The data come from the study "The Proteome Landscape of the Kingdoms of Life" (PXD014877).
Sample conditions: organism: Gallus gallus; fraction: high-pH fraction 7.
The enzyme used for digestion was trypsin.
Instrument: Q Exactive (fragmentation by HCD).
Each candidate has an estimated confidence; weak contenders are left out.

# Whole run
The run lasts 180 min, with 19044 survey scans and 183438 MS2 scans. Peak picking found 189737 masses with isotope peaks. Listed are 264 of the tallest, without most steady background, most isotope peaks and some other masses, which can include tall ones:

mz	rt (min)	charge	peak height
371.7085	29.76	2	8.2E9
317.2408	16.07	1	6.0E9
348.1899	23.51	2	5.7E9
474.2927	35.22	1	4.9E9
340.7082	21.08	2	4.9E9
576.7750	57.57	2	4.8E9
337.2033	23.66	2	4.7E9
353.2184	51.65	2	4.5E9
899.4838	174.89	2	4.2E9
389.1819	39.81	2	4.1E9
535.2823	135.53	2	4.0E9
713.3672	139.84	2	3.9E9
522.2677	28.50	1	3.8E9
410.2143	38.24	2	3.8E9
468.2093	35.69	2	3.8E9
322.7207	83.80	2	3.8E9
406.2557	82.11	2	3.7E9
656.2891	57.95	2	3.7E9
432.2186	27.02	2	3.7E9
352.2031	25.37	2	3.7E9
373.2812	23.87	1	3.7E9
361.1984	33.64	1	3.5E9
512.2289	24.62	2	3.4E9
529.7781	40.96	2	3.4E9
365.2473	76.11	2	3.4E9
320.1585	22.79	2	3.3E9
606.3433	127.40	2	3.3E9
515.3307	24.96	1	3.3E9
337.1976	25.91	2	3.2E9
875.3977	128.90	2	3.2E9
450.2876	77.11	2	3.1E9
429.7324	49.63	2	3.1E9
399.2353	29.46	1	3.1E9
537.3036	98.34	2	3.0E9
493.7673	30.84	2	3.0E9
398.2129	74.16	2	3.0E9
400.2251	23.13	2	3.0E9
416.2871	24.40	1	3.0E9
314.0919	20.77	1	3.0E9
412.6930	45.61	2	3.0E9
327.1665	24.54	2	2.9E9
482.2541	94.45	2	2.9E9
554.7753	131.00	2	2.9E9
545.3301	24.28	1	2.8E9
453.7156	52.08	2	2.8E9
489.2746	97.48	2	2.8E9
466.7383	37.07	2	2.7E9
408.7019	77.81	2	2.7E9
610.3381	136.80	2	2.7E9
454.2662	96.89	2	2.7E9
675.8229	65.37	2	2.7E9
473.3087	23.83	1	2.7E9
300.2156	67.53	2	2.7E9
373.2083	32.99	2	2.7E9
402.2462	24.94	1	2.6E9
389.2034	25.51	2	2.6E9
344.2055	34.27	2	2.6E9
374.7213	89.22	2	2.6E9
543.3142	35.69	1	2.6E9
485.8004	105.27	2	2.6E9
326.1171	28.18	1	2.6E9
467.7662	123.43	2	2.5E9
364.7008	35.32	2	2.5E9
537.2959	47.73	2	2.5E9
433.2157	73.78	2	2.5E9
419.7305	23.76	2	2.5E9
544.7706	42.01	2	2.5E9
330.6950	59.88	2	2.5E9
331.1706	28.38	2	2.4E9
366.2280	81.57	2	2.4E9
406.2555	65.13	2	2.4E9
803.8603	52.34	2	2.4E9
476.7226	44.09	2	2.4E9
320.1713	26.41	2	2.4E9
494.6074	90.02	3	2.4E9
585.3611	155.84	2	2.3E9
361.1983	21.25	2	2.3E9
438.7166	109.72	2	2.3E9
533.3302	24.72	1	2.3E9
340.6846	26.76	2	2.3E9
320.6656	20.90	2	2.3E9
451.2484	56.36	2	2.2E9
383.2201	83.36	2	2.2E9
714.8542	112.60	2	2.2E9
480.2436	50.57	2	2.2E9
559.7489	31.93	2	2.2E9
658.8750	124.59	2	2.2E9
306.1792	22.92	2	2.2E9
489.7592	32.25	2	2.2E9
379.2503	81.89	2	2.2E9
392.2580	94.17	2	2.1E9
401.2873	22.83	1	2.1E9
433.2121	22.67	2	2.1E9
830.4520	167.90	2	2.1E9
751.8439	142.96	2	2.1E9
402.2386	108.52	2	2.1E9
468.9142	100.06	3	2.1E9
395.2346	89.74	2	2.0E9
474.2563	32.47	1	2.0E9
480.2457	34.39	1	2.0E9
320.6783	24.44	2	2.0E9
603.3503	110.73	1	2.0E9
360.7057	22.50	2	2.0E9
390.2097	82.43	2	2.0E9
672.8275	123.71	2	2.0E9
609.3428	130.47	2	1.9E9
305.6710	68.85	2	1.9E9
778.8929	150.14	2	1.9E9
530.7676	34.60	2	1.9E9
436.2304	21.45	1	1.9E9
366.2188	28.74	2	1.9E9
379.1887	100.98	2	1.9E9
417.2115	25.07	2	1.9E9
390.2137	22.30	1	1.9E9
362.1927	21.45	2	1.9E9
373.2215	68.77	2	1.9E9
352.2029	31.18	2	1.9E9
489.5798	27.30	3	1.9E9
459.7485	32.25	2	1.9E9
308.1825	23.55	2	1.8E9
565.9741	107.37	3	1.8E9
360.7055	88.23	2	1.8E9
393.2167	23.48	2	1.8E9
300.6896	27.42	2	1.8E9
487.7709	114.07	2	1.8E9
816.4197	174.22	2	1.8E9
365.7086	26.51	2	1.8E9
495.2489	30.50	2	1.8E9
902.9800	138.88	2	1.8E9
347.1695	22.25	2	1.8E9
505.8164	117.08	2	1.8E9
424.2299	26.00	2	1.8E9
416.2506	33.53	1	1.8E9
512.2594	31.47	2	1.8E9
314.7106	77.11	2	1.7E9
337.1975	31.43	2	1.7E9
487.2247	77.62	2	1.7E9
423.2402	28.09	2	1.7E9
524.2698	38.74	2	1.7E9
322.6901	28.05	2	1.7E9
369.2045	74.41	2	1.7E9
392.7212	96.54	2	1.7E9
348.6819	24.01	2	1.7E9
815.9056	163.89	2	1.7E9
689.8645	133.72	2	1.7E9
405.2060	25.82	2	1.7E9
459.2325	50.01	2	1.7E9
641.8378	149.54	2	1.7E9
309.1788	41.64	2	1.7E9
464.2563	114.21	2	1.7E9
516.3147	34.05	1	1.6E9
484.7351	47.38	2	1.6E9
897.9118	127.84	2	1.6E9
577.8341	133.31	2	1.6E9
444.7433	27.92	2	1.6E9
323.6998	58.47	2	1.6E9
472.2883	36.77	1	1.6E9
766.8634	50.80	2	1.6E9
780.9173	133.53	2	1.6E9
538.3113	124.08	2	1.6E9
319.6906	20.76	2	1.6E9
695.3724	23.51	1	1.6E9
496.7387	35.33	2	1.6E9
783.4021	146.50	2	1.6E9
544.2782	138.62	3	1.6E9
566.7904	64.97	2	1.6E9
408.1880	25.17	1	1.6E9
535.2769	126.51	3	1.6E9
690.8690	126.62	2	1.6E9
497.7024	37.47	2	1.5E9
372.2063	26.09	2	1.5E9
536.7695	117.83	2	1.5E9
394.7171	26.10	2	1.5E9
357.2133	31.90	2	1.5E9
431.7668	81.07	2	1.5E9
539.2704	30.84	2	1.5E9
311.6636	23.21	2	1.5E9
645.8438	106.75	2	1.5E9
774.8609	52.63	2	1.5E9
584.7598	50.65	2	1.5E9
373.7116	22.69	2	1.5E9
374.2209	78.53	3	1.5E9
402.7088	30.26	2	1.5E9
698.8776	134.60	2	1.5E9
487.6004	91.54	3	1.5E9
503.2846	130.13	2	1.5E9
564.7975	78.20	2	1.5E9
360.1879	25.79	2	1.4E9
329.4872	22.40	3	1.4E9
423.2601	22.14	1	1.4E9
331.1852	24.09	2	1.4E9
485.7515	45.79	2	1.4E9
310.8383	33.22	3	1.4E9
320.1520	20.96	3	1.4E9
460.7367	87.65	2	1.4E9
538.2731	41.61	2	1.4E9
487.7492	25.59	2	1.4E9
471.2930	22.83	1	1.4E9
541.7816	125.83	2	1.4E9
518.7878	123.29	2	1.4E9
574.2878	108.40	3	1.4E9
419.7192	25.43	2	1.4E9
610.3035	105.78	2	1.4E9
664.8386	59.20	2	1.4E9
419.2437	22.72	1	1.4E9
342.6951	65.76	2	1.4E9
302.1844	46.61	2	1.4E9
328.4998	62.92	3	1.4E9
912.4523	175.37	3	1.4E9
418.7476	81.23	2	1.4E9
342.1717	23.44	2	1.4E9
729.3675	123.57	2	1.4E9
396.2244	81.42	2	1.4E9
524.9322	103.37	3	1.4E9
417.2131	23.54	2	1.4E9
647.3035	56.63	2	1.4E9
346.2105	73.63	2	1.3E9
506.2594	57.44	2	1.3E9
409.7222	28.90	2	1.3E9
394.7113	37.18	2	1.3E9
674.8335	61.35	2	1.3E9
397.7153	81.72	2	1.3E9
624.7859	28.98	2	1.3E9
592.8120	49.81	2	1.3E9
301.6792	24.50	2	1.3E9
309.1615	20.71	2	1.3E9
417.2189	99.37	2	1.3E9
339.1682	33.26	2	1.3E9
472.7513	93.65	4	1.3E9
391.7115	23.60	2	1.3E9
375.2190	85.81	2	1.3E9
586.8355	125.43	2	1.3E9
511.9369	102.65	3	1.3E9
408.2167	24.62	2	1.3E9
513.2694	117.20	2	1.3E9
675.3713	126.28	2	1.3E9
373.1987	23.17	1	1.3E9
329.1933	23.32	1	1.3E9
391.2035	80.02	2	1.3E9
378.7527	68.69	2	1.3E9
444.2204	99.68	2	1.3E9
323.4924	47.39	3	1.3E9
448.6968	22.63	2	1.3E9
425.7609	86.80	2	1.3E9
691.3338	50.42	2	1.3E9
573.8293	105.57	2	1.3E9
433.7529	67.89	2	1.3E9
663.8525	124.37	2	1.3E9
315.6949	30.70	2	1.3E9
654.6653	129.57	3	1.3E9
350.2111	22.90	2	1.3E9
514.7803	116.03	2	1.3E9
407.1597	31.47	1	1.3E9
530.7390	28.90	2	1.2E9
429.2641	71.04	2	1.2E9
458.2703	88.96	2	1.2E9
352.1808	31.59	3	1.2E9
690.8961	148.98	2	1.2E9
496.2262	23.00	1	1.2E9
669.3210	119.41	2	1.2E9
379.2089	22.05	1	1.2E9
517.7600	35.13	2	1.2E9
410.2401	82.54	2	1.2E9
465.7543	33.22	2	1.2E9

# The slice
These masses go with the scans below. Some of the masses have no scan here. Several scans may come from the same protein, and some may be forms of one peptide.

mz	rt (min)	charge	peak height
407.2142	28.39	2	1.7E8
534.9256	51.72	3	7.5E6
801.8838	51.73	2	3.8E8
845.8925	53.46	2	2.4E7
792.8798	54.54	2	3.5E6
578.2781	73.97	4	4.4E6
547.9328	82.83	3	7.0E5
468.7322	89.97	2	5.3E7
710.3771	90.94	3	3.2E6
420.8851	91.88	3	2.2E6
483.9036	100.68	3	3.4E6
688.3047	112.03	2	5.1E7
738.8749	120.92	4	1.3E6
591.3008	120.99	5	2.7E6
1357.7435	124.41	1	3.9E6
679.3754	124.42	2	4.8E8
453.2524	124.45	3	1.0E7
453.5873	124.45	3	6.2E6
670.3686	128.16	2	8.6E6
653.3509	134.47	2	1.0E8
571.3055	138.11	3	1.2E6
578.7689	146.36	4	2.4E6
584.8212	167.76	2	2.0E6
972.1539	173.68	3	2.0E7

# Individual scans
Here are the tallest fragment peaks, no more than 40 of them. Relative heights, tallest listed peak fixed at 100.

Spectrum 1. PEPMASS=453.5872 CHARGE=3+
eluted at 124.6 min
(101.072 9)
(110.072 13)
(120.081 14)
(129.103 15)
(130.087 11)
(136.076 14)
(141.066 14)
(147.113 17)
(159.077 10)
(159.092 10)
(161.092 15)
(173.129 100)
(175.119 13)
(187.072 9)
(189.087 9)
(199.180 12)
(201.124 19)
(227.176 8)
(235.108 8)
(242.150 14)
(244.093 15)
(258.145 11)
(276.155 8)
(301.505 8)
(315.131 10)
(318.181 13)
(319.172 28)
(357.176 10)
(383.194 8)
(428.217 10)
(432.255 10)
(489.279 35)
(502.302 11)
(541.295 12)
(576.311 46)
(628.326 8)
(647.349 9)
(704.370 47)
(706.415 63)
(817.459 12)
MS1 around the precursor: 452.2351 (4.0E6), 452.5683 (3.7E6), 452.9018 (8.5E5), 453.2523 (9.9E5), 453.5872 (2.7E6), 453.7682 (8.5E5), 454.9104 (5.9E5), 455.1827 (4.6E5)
Leading candidate: ADGALLLGASGLSGR via the M+1 peak (0.99)
Annotated peaks:
a2 159.077
y1 175.119
b2 187.072
internal GAL 242.150
b3 244.093
internal SGL 258.145
b4 315.131
y3 319.172
internal DGAL 357.176
b5 428.217
y4 432.255
y5 489.279
b6 541.295
y6 576.311
y7 647.349
y8 704.370
y9 817.459

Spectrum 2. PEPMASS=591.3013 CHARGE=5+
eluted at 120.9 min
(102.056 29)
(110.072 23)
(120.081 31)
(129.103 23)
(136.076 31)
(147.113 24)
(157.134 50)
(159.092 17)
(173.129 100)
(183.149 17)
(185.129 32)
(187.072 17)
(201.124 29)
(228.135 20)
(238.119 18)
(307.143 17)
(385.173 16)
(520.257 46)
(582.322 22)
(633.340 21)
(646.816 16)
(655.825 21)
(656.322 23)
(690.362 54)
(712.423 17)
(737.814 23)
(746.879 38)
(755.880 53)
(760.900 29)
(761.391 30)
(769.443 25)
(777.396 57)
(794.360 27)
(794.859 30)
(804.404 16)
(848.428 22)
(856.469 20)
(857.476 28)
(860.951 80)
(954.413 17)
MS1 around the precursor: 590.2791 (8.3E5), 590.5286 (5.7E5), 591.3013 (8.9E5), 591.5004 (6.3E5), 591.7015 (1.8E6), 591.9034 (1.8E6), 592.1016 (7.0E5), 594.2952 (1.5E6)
Leading candidate: TVGWDHQVLHHTVPIPTGEASGINC[Carbamidomethyl]VK (0.90)
Annotated peaks:
immonium E 102.056
immonium H 110.072
y1-H2O 129.103
y1 147.113
immonium W 159.092
a2 173.129
internal GE 187.072
b2 201.124
internal QV 228.135
internal PTGE 385.173
y4 520.257
y5 633.340
b11-H2O^2 646.816
b11^2 655.825
b11^2 M+1 656.322
y6 690.362
b13-H2O^2 746.879
b13^2 755.880
y7 777.396
b14^2 804.404
y8 848.428
b15^2 860.951

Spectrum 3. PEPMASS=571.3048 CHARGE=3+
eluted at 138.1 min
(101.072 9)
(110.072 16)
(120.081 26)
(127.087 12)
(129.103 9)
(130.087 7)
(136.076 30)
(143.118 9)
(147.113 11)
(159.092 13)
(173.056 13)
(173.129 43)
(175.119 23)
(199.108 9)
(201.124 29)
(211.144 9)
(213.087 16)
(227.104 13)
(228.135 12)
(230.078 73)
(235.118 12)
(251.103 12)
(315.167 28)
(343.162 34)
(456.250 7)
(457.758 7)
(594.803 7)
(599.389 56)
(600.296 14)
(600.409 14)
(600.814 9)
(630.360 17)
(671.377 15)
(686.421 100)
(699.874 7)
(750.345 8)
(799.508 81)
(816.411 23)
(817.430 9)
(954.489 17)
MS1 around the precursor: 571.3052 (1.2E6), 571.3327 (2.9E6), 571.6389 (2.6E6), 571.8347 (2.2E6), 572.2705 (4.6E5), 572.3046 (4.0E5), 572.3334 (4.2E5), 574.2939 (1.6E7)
Leading candidate: VWDLPQQAVLHSYR (0.60); else anything else (0.40)
Annotated peaks:
immonium Q 101.072
immonium H 110.072
immonium Y 136.076
immonium W 159.092
y1 175.119

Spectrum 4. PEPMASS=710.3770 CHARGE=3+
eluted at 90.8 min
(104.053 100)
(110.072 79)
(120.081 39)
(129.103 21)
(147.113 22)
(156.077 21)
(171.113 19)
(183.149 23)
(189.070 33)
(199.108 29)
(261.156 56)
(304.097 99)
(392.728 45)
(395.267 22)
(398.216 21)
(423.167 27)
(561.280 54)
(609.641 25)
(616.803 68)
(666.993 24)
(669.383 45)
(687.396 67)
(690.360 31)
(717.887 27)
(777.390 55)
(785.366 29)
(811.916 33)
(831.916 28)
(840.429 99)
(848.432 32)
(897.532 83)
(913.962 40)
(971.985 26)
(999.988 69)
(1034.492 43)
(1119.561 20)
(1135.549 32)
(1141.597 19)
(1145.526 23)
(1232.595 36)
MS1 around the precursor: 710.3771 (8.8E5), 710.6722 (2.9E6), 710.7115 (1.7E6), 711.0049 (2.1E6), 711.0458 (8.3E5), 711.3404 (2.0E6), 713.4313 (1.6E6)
Compared with scan 2, this peptide measures about 823.36 Da lighter. The peaks in common include that scan's y1, y6, y7 and y8. Moved by the same mass, divided by the ion's charge: scan 2's b14^2 to 392.728 (b7^2 here).
Leading candidate: VLHHTVPIPTGEASGINC[Carbamidomethyl]VK (0.90)
Annotated peaks:
immonium H 110.072
y1-H2O 129.103
y1 147.113
b7^2 392.728
y12^2 616.803
b6-H2O 669.383
b6 687.396
y6 690.360
y7 777.390
y8 848.432
b8 897.532
y10 1034.492
y11 1135.549
y12 1232.595

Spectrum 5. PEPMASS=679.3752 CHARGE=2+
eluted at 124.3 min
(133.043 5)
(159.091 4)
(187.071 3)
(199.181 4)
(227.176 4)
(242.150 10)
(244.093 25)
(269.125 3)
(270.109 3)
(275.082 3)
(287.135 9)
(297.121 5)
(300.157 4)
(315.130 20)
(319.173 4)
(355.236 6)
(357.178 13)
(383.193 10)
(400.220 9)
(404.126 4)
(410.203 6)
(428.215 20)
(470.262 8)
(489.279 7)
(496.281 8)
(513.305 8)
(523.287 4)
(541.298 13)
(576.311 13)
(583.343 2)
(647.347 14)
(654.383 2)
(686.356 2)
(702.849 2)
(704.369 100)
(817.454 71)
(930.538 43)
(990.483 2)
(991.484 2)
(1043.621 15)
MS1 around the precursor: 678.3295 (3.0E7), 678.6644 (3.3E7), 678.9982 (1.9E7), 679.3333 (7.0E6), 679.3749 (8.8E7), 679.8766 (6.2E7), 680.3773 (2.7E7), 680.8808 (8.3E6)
Leading candidate: ADGALLLGASGLSGR (0.99)
Annotated peaks:
b2 187.071
internal LL-CO 199.181
internal LL 227.176
internal GAL 242.150
b3 244.093
a4 287.135
b4-H2O 297.121
b4 315.130
y3 319.173
internal GALL 355.236
internal DGAL 357.178
a5 400.220
b5-H2O 410.203
b5 428.215
y5 489.279
y11-H2O^2 513.305
b6-H2O 523.287
b6 541.298
y6 576.311
y7 647.347
b7 654.383
y8-H2O 686.356
y8 704.369
y9 817.454
y10 930.538
y11 1043.621

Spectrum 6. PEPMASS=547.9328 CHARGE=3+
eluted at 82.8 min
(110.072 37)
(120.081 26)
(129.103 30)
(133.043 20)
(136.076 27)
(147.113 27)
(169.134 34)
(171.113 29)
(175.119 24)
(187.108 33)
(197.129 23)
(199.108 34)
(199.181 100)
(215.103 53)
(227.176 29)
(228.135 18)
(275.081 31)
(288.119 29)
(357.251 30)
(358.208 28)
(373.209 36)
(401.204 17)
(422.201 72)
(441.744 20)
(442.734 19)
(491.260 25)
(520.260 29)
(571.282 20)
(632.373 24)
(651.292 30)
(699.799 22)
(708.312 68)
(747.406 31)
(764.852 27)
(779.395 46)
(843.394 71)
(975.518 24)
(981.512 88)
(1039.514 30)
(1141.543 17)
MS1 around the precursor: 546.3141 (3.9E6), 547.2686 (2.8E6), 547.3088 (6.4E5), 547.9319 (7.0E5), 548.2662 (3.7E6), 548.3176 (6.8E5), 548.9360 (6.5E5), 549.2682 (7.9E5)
Leading candidate: LLNC[Carbamidomethyl]C[Carbamidomethyl]PHDVLSGTR (0.99)
Annotated peaks:
immonium H 110.072
immonium C(cam) 133.043
y1 175.119
internal DV-CO 187.108
a2 199.181
internal DV 215.103
b2 227.176
internal LN 228.135
internal NC[Carbamidomethyl] 275.081
y8^2 442.734
y9^2 491.260
y6 632.373
y11^2 651.292
y12-NH3^2 699.799
y12^2 708.312
y7 747.406
y13^2 764.852
y9 981.512
y10 1141.543

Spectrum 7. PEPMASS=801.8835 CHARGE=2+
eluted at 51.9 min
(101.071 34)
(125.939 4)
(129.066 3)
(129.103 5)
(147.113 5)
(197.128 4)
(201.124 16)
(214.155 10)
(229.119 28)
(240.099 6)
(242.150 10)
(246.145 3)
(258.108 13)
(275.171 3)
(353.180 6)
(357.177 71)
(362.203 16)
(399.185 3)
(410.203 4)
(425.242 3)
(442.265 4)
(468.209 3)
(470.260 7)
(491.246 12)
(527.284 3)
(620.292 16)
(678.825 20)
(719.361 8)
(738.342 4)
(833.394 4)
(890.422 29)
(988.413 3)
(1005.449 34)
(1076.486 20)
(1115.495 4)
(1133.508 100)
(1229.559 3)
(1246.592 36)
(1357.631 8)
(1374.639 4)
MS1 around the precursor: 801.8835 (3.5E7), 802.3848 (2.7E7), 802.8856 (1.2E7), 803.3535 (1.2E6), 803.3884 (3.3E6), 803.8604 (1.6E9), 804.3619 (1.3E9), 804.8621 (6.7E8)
Leading candidate: VEQLGADGNVEESQK (0.99)
Annotated peaks:
immonium Q 101.071
internal GA 129.066
y1-H2O 129.103
y1 147.113
a2 201.124
internal QL-CO 214.155
b2 229.119
internal EQ-H2O 240.099
internal QL 242.150
internal EQ 258.108
y2 275.171
b3 357.177
y3 362.203
a4 442.265
b4 470.260
y4 491.246
b5 527.284
y5 620.292
y13-H2O^2 678.825
y6 719.361
y7 833.394
y8 890.422
y9 1005.449
y10 1076.486
y11-H2O 1115.495
y11 1133.508
y12-NH3 1229.559
y12 1246.592
y13-NH3 1357.631
y13 1374.639

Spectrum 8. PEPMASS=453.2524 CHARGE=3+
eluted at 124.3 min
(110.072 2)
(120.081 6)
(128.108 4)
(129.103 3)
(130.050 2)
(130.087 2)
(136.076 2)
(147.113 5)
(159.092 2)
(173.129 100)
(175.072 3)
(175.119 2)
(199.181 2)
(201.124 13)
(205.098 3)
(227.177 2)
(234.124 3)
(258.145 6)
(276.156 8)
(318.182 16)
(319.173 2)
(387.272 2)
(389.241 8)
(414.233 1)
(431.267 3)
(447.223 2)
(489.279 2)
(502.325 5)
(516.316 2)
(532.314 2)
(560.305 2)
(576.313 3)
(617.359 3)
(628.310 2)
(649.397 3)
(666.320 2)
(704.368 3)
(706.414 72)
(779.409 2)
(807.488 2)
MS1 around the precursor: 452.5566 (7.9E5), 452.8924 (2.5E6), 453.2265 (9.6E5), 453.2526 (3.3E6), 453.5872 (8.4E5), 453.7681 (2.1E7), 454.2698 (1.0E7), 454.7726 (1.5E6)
Same neutral mass as scan 5, at another charge and at about the same time. The peaks in common include that scan's y3, y5, y6 and y8.
Leading candidate: ADGALLLGASGLSGR (0.90)
Annotated peaks:
y1 175.119
y3 319.173
y5 489.279
y6 576.313
y8 704.368

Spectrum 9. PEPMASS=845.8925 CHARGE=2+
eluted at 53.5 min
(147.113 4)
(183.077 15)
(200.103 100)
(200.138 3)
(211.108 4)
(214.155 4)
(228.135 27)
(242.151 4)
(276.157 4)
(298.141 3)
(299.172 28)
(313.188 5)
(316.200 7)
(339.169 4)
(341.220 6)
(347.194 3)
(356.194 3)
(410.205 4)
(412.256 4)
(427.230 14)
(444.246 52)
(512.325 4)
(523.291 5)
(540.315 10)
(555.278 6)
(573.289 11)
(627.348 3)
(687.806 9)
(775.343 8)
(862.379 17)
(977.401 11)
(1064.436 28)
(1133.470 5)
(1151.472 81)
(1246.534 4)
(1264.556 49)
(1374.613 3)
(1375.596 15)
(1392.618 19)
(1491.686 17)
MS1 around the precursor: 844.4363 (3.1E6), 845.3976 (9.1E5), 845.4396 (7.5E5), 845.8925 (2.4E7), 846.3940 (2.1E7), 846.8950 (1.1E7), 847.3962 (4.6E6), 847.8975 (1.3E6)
Leading candidate: AQVQLSSDSSDEPAEK (0.99)
Annotated peaks:
y1 147.113
b2-NH3 183.077
b2 200.103
internal QV-CO 200.138
internal QL-CO 214.155
internal QV 228.135
internal QL 242.151
y2 276.157
internal EPA 298.141
b3 299.172
internal VQL 341.220
y3 347.194
internal QVQ 356.194
b4-NH3 410.205
b4 427.230
y4 444.246
b5-NH3 523.291
b5 540.315
y5-H2O 555.278
y5 573.289
b6 627.348
y13-H2O^2 687.806
y7 775.343
y8 862.379
y9 977.401
y10 1064.436
y11-H2O 1133.470
y11 1151.472
y12 1264.556
y13-H2O 1374.613
y13-NH3 1375.596
y13 1392.618
y14 1491.686

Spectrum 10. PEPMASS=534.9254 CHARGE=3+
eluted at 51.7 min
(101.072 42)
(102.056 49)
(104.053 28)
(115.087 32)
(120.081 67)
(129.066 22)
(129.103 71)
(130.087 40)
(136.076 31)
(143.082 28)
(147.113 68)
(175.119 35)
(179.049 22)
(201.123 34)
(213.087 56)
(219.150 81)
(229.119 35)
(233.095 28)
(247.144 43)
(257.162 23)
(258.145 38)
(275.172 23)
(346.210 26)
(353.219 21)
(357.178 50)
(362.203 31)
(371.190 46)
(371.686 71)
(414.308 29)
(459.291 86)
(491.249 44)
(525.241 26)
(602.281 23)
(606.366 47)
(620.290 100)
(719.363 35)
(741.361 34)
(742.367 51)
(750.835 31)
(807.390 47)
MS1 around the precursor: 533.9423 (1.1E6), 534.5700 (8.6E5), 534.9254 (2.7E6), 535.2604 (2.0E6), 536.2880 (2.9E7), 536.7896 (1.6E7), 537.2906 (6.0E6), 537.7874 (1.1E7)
The same neutral mass as scan 7, in a different charge state and at about the same time. The peaks in common include that scan's b2, b3, y1, y2, y3, y4, y5 and y6.
Leading candidate: VEQLGADGNVEESQK (0.99)
Annotated peaks:
immonium Q 101.072
immonium E 102.056
y1-H2O 129.103
y1-NH3 130.087
y1 147.113
a2 201.123
b2 229.119
y2-H2O 257.162
y2-NH3 258.145
y2 275.172
b3 357.178
y3 362.203
y4 491.249
y5-H2O 602.281
y5 620.290
y6 719.363

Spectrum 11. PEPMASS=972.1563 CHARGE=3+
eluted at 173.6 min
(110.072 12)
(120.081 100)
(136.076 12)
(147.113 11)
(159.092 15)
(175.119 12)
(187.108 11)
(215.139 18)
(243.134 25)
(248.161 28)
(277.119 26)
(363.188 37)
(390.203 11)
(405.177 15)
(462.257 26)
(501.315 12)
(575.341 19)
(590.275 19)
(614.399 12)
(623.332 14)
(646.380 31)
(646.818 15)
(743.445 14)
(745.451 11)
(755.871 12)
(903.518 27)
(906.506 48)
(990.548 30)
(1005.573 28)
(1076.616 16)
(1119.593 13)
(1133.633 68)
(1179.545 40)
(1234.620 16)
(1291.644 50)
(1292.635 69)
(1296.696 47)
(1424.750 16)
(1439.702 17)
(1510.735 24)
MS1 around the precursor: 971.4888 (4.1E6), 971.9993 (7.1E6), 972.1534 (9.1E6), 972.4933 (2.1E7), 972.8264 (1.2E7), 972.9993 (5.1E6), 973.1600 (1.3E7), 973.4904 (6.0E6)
Leading candidate: SVLWHPQESDIFALGDESGTVALVDTK (0.99)
Annotated peaks:
immonium H 110.072
immonium F 120.081
y1 147.113
immonium W 159.092
b2 187.108
y2 248.161
y3 363.188
y4 462.257
y5 575.341
b10^2 590.275
b5 623.332
y6 646.380
b11^2 646.818
y7 745.451
b13^2 755.871
y9 903.518
y10 990.548
y11 1119.593
b10 1179.545
y12 1234.620
y13 1291.644
b11 1292.635
b12 1439.702
b13 1510.735

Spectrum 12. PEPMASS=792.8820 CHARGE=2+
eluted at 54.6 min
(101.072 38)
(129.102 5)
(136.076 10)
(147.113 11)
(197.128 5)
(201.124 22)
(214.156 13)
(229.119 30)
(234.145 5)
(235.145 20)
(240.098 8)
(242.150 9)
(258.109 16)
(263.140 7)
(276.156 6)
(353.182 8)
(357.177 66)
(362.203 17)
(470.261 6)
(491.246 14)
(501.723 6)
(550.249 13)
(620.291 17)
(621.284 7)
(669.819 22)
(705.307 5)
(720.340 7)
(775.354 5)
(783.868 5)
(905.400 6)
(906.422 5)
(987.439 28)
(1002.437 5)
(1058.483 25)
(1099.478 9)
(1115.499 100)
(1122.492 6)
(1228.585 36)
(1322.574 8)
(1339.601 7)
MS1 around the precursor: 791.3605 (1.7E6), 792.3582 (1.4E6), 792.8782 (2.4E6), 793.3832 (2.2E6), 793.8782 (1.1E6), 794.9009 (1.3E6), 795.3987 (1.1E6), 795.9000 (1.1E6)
Compared with scan 7, this peptide measures about 18.00 Da lighter. Shared peaks include scan 7's b2, b3, b4, y1, y3, y4 and y5. Moved by the same mass: that scan's y9 to 987.439, y10 to 1058.483, y11 to 1115.499, y12 to 1228.585.
Leading candidate: VEQLGAD[Dehydrated]GNVEESQK (0.85); else anything else (0.15)
Annotated peaks:
immonium Q 101.072
y1-H2O 129.102
y1 147.113
a2 201.124
internal QL-CO 214.156
b2 229.119
internal EQ-H2O 240.098
internal QL 242.150
internal EQ 258.109
b3 357.177
y3 362.203
b4 470.261
y4 491.246
y5 620.291
y13-H2O^2 669.819
parent-H2O^2 783.868
y9 987.439
y10 1058.483
y11 1115.499
y12 1228.585

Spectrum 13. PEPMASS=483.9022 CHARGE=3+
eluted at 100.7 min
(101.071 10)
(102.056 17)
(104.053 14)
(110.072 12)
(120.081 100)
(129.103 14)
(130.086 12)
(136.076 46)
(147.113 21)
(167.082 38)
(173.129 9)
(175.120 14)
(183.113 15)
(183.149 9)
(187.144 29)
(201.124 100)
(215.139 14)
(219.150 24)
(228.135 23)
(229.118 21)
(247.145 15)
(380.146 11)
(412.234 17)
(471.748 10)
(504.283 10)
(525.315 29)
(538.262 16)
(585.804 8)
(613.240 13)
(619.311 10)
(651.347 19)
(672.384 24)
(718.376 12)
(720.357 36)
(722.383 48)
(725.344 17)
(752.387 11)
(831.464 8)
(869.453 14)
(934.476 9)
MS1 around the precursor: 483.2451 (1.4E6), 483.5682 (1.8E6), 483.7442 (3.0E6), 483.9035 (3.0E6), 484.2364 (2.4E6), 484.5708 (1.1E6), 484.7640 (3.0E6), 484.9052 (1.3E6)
Leading candidate: QQMQDFFLAH[Carbamidomethyl]K (0.75); else anything else (0.25)
Annotated peaks:
a1 101.071
immonium M 104.053
immonium H 110.072
immonium F 120.081
y1-H2O 129.103
y1-NH3 130.086
y1 147.113
y3 412.234
y4 525.315
b5-H2O 613.240
y5 672.384
y7 934.476

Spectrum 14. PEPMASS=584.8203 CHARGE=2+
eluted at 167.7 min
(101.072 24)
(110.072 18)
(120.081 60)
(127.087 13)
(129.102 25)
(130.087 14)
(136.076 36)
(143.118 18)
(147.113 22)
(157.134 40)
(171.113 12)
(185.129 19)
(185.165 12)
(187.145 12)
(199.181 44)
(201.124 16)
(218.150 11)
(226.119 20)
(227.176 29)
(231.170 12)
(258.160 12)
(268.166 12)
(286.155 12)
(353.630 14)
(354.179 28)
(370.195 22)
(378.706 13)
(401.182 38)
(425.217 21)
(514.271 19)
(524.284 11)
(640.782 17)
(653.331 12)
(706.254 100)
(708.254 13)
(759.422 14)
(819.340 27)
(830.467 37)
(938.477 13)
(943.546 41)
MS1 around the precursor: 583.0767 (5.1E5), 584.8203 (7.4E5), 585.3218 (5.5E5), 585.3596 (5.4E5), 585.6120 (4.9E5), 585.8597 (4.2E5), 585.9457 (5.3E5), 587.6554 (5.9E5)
Leading candidate: VWDLPQQAVL (0.65); else anything else (0.35)
Annotated peaks:
immonium Q 101.072
y2 231.170
a2 258.160
b2 286.155
b3 401.182
b4 514.271
b8 938.477

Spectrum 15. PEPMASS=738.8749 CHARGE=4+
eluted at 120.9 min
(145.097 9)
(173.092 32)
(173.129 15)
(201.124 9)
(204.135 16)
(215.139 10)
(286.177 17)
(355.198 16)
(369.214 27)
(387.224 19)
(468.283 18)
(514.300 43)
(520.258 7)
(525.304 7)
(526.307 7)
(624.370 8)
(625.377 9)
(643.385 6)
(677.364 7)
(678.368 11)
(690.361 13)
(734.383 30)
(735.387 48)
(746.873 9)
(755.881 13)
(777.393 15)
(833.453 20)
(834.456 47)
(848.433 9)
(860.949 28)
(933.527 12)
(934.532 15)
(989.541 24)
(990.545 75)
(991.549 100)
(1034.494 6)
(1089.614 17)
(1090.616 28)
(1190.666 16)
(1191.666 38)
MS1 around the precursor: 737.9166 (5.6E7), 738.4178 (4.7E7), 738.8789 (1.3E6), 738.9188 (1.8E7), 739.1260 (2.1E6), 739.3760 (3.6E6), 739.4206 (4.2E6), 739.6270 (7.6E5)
Same neutral mass as scan 2, at another charge and at about the same time. Recurring here: that scan's b2, b13^2, b15^2, y4, y6, y7 and y8.
Leading candidate: TVGWDHQVLHHTVPIPTGEASGINC[Carbamidomethyl]VK (0.90)
Annotated peaks:
a2 173.129
b2 201.124
y4 520.258
y6 690.361
b13-H2O^2 746.873
b13^2 755.881
y7 777.393
y8 848.433
b15^2 860.949
y10 1034.494

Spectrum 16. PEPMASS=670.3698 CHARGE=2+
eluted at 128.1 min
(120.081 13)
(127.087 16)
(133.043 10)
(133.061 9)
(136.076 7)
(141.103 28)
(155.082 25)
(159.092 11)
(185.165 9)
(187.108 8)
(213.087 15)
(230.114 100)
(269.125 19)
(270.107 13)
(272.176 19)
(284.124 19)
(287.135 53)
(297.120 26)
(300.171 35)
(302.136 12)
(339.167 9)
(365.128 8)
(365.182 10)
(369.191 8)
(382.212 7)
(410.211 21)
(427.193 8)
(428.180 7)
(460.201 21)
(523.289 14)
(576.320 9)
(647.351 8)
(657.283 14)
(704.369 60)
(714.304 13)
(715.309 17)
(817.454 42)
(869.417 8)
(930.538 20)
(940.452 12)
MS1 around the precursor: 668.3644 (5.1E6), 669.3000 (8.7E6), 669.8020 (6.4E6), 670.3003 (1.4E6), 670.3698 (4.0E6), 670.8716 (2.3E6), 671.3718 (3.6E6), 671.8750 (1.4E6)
Leading candidate: AD[Dehydrated]GALLLGASGLSGR (0.35); else anything else (0.65)
Annotated peaks:
a4 269.125
b4 297.120
internal D[Dehydrated]GAL 339.167
b6 523.289
y7 647.351
y8 704.369
y9 817.454
y10 930.538

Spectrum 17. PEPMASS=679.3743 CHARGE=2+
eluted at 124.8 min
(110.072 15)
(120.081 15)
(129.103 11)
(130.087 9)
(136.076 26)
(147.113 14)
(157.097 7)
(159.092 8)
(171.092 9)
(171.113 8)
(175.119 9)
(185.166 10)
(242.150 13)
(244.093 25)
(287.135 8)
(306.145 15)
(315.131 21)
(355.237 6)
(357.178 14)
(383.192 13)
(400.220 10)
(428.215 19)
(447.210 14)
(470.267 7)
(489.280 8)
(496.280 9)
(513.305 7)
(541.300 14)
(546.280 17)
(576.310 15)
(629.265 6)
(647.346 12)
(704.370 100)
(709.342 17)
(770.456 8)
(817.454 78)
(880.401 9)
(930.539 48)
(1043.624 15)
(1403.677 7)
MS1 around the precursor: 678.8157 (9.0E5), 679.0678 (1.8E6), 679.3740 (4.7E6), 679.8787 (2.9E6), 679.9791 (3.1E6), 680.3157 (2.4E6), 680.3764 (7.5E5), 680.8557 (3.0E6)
The same neutral mass as scan 8, in a different charge state and at about the same time. The peaks in common include scan 8's y1, y5, y6 and y8.
Leading candidate: ADGALLLGASGLSGR (0.99)
Annotated peaks:
internal LG 171.113
y1 175.119
internal GAL 242.150
b3 244.093
a4 287.135
b4 315.131
internal GALL 355.237
internal DGAL 357.178
a5 400.220
b5 428.215
y5 489.280
y11-H2O^2 513.305
b6 541.300
y6 576.310
y7 647.346
y8 704.370
y9 817.454
y10 930.539
y11 1043.624

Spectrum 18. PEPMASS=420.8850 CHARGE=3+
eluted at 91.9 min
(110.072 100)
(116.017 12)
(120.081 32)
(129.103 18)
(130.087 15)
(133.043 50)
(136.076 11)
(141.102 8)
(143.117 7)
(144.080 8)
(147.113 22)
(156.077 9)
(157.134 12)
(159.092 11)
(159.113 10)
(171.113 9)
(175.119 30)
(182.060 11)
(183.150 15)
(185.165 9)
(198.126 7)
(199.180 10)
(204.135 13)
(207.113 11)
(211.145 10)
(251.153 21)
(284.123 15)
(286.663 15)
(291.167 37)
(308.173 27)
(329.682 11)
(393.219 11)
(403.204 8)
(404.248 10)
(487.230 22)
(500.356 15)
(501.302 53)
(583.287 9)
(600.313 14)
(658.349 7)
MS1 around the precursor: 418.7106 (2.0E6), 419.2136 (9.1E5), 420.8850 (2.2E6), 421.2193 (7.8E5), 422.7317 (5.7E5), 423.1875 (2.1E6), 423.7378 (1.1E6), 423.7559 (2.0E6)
Leading candidate: DK[Carbamidomethyl]WLC[Carbamidomethyl]PLSGK (0.50); else [Carbamidomethyl]-DKWLC[Carbamidomethyl]PLSGK (0.25); else anything else (0.25)
The doubt is over which residue is modified.
Annotated peaks (top candidate):
y1-H2O 129.103
y1-NH3 130.087
immonium C(cam) 133.043
y1 147.113
immonium W 159.092
y2 204.135
y5^2 251.153
b2-NH3 284.123
y3 291.167
y4 404.248
b3 487.230
y5 501.302
b4-NH3 583.287
b4 600.313

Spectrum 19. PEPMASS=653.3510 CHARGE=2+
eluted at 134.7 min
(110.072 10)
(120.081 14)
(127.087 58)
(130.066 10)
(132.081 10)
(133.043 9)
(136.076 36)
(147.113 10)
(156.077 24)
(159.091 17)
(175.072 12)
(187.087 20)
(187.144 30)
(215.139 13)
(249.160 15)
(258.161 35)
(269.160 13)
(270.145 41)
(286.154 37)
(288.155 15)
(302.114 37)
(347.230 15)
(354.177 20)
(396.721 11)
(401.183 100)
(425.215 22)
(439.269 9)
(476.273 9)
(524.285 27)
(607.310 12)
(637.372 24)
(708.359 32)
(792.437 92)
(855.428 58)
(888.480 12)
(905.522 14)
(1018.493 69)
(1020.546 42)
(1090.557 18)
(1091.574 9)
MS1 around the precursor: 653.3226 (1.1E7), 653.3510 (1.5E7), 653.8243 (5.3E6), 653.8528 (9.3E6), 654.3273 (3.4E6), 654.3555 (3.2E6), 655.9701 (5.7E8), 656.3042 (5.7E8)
Leading candidate: VWDLPQQAVLH (0.99)
Annotated peaks:
immonium H 110.072
y1 156.077
immonium W 159.091
a2 258.161
y2 269.160
b2 286.154
internal PQQ 354.177
y7^2 396.721
b3 401.183
internal PQQA 425.215
y4 439.269
internal PQQAV 524.285
internal PQQAVL 637.372
y7 792.437
y8 905.522
y9 1020.546

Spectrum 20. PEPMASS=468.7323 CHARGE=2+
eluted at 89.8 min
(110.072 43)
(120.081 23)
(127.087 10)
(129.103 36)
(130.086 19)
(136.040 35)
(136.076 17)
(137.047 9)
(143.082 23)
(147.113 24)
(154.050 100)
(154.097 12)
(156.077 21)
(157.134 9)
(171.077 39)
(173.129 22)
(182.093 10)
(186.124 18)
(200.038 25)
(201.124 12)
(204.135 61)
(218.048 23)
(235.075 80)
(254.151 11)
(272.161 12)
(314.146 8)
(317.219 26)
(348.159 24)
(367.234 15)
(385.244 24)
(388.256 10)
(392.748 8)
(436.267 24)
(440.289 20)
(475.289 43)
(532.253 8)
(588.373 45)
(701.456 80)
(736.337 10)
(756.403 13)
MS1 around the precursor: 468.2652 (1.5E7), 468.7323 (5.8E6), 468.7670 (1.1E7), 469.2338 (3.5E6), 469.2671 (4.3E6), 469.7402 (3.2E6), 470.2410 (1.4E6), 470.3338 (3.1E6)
Leading candidate: VTGFAFSAH (0.45); else anything else (0.55)
Annotated peaks:
immonium H 110.072
immonium F 120.081
y1 156.077
a2 173.129
b2 201.124
y3 314.146
y5 532.253
y7 736.337

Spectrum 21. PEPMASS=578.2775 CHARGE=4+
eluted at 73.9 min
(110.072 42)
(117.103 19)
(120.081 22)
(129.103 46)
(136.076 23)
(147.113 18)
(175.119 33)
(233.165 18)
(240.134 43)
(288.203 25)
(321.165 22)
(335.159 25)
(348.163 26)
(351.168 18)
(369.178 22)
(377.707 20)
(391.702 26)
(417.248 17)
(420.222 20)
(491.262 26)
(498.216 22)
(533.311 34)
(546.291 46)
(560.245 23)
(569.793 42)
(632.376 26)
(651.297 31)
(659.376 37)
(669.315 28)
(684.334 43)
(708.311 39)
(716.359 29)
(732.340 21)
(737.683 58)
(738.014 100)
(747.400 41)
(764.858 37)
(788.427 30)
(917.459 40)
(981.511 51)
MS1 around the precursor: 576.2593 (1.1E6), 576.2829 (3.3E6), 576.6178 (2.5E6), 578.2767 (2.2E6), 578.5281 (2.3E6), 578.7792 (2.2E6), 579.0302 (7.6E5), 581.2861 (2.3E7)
Leading candidate: VC[Carbamidomethyl]K[Carbamidomethyl]SHLLNC[Carbamidomethyl]C[Carbamidomethyl]PHDVLSGTR (0.45); else VC[Carbamidomethyl]KSH[Carbamidomethyl]LLNC[Carbamidomethyl]C[Carbamidomethyl]PHDVLSGTR (0.20); else [Carbamidomethyl]-VC[Carbamidomethyl]KSHLLNC[Carbamidomethyl]C[Carbamidomethyl]PHDVLSGTR (0.05); else anything else (0.30)
The doubt is over which residue is modified.
Annotated peaks (top candidate):
immonium H 110.072
y1 175.119
b5^2 335.159
b6^2 391.702
y4 420.222
y9^2 491.262
y5 533.311
b13^3 560.245
y6 632.376
y11^2 651.297
b5 669.315
y17^3 684.334
y12^2 708.311
y18^3 737.683
y18^3 M+1 738.014
y7 747.400
y13^2 764.858
y9 981.511

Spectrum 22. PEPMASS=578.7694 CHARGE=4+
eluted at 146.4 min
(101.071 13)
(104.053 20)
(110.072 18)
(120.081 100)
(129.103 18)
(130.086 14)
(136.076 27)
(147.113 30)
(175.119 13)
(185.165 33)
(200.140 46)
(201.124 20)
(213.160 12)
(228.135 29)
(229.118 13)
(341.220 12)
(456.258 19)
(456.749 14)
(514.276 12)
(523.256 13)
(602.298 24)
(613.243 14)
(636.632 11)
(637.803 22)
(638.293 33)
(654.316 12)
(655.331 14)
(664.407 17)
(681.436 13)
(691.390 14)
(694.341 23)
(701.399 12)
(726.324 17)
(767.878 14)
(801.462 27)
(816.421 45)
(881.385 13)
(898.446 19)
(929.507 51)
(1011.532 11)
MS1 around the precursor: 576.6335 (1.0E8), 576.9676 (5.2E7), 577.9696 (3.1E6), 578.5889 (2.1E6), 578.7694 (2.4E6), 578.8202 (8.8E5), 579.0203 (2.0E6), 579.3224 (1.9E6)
Leading candidate: QQMQDFFLAHK[Carbamidomethyl]DEEWFR (0.25); else QQMQDFFLAH[Carbamidomethyl]KDEEWFR (0.10); else anything else (0.65)
The doubt is over which residue is modified.
Annotated peaks (top candidate):
a1 101.071
immonium M 104.053
immonium H 110.072
immonium F 120.081
y1 175.119
internal DFFL 523.256
b5-H2O 613.243
y9^2 637.803
y10^2 694.341
y11^2 767.878
y6 881.385

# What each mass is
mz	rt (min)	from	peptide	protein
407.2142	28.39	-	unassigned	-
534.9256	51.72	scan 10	VEQLGADGNVEESQK	LUC7L2
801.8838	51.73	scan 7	VEQLGADGNVEESQK	LUC7L2
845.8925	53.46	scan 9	AQVQLSSDSSDEPAEK	ARB2A
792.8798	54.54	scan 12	VEQLGAD[Dehydrated]GNVEESQK	LUC7L2
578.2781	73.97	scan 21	VC[Carbamidomethyl]K[Carbamidomethyl]SHLLNC[Carbamidomethyl]C[Carbamidomethyl]PHDVLSGTR (only a guess)	LUC7L2, if the peptide is right
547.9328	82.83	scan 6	LLNC[Carbamidomethyl]C[Carbamidomethyl]PHDVLSGTR	LUC7L2
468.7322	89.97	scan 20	VTGFAFSAH (only a guess)	Methylosome protein WDR77 (Q5ZLD5), if the peptide is right
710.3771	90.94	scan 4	VLHHTVPIPTGEASGINC[Carbamidomethyl]VK	Methylosome protein WDR77 (Q5ZLD5)
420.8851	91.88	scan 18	DK[Carbamidomethyl]WLC[Carbamidomethyl]PLSGK (only a guess)	SRRT (or a close relative), if the peptide is right
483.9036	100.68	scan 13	QQMQDFFLAH[Carbamidomethyl]K (uncertain)	SRRT, if the peptide is right
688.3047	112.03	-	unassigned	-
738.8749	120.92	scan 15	TVGWDHQVLHHTVPIPTGEASGINC[Carbamidomethyl]VK	Methylosome protein WDR77 (Q5ZLD5)
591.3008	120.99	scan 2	TVGWDHQVLHHTVPIPTGEASGINC[Carbamidomethyl]VK	Methylosome protein WDR77 (Q5ZLD5)
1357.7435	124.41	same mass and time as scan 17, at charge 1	ADGALLLGASGLSGR	Methylosome protein WDR77 (Q5ZLD5)
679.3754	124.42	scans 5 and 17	ADGALLLGASGLSGR	Methylosome protein WDR77 (Q5ZLD5)
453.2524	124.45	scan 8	ADGALLLGASGLSGR	Methylosome protein WDR77 (Q5ZLD5)
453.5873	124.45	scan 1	ADGALLLGASGLSGR via the M+1 peak	Methylosome protein WDR77 (Q5ZLD5)
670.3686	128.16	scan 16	AD[Dehydrated]GALLLGASGLSGR (only a guess)	Methylosome protein WDR77 (Q5ZLD5), if the peptide is right
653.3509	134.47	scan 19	VWDLPQQAVLH	Methylosome protein WDR77 (Q5ZLD5)
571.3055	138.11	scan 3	VWDLPQQAVLHSYR (uncertain)	Methylosome protein WDR77 (Q5ZLD5), if the peptide is right
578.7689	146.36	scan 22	QQMQDFFLAHK[Carbamidomethyl]DEEWFR (only a guess)	SRRT, if the peptide is right
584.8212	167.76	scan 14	VWDLPQQAVL (uncertain)	Methylosome protein WDR77 (Q5ZLD5), if the peptide is right
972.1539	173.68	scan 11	SVLWHPQESDIFALGDESGTVALVDTK	Methylosome protein WDR77 (Q5ZLD5)

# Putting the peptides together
- Scans 1, 2, 4, 5, 8, 11, 15, 17 and 19: 5 peptides of Methylosome protein WDR77 (RCJMB04_6k8, Q5ZLD5). These scans cover residues 55-69, 168-178, 234-260 and 332-358 of its 359 residues. Scans 3, 14, 16 and 20 may belong here too.
- Scans 6, 7, 10 and 12: 2 peptides of LUC7 like 2, pre-mRNA splicing factor (LUC7L2, Q5ZLW7). These scans cover residues 40-53 and 140-154 of its 398 residues. Scan 21 may belong here too.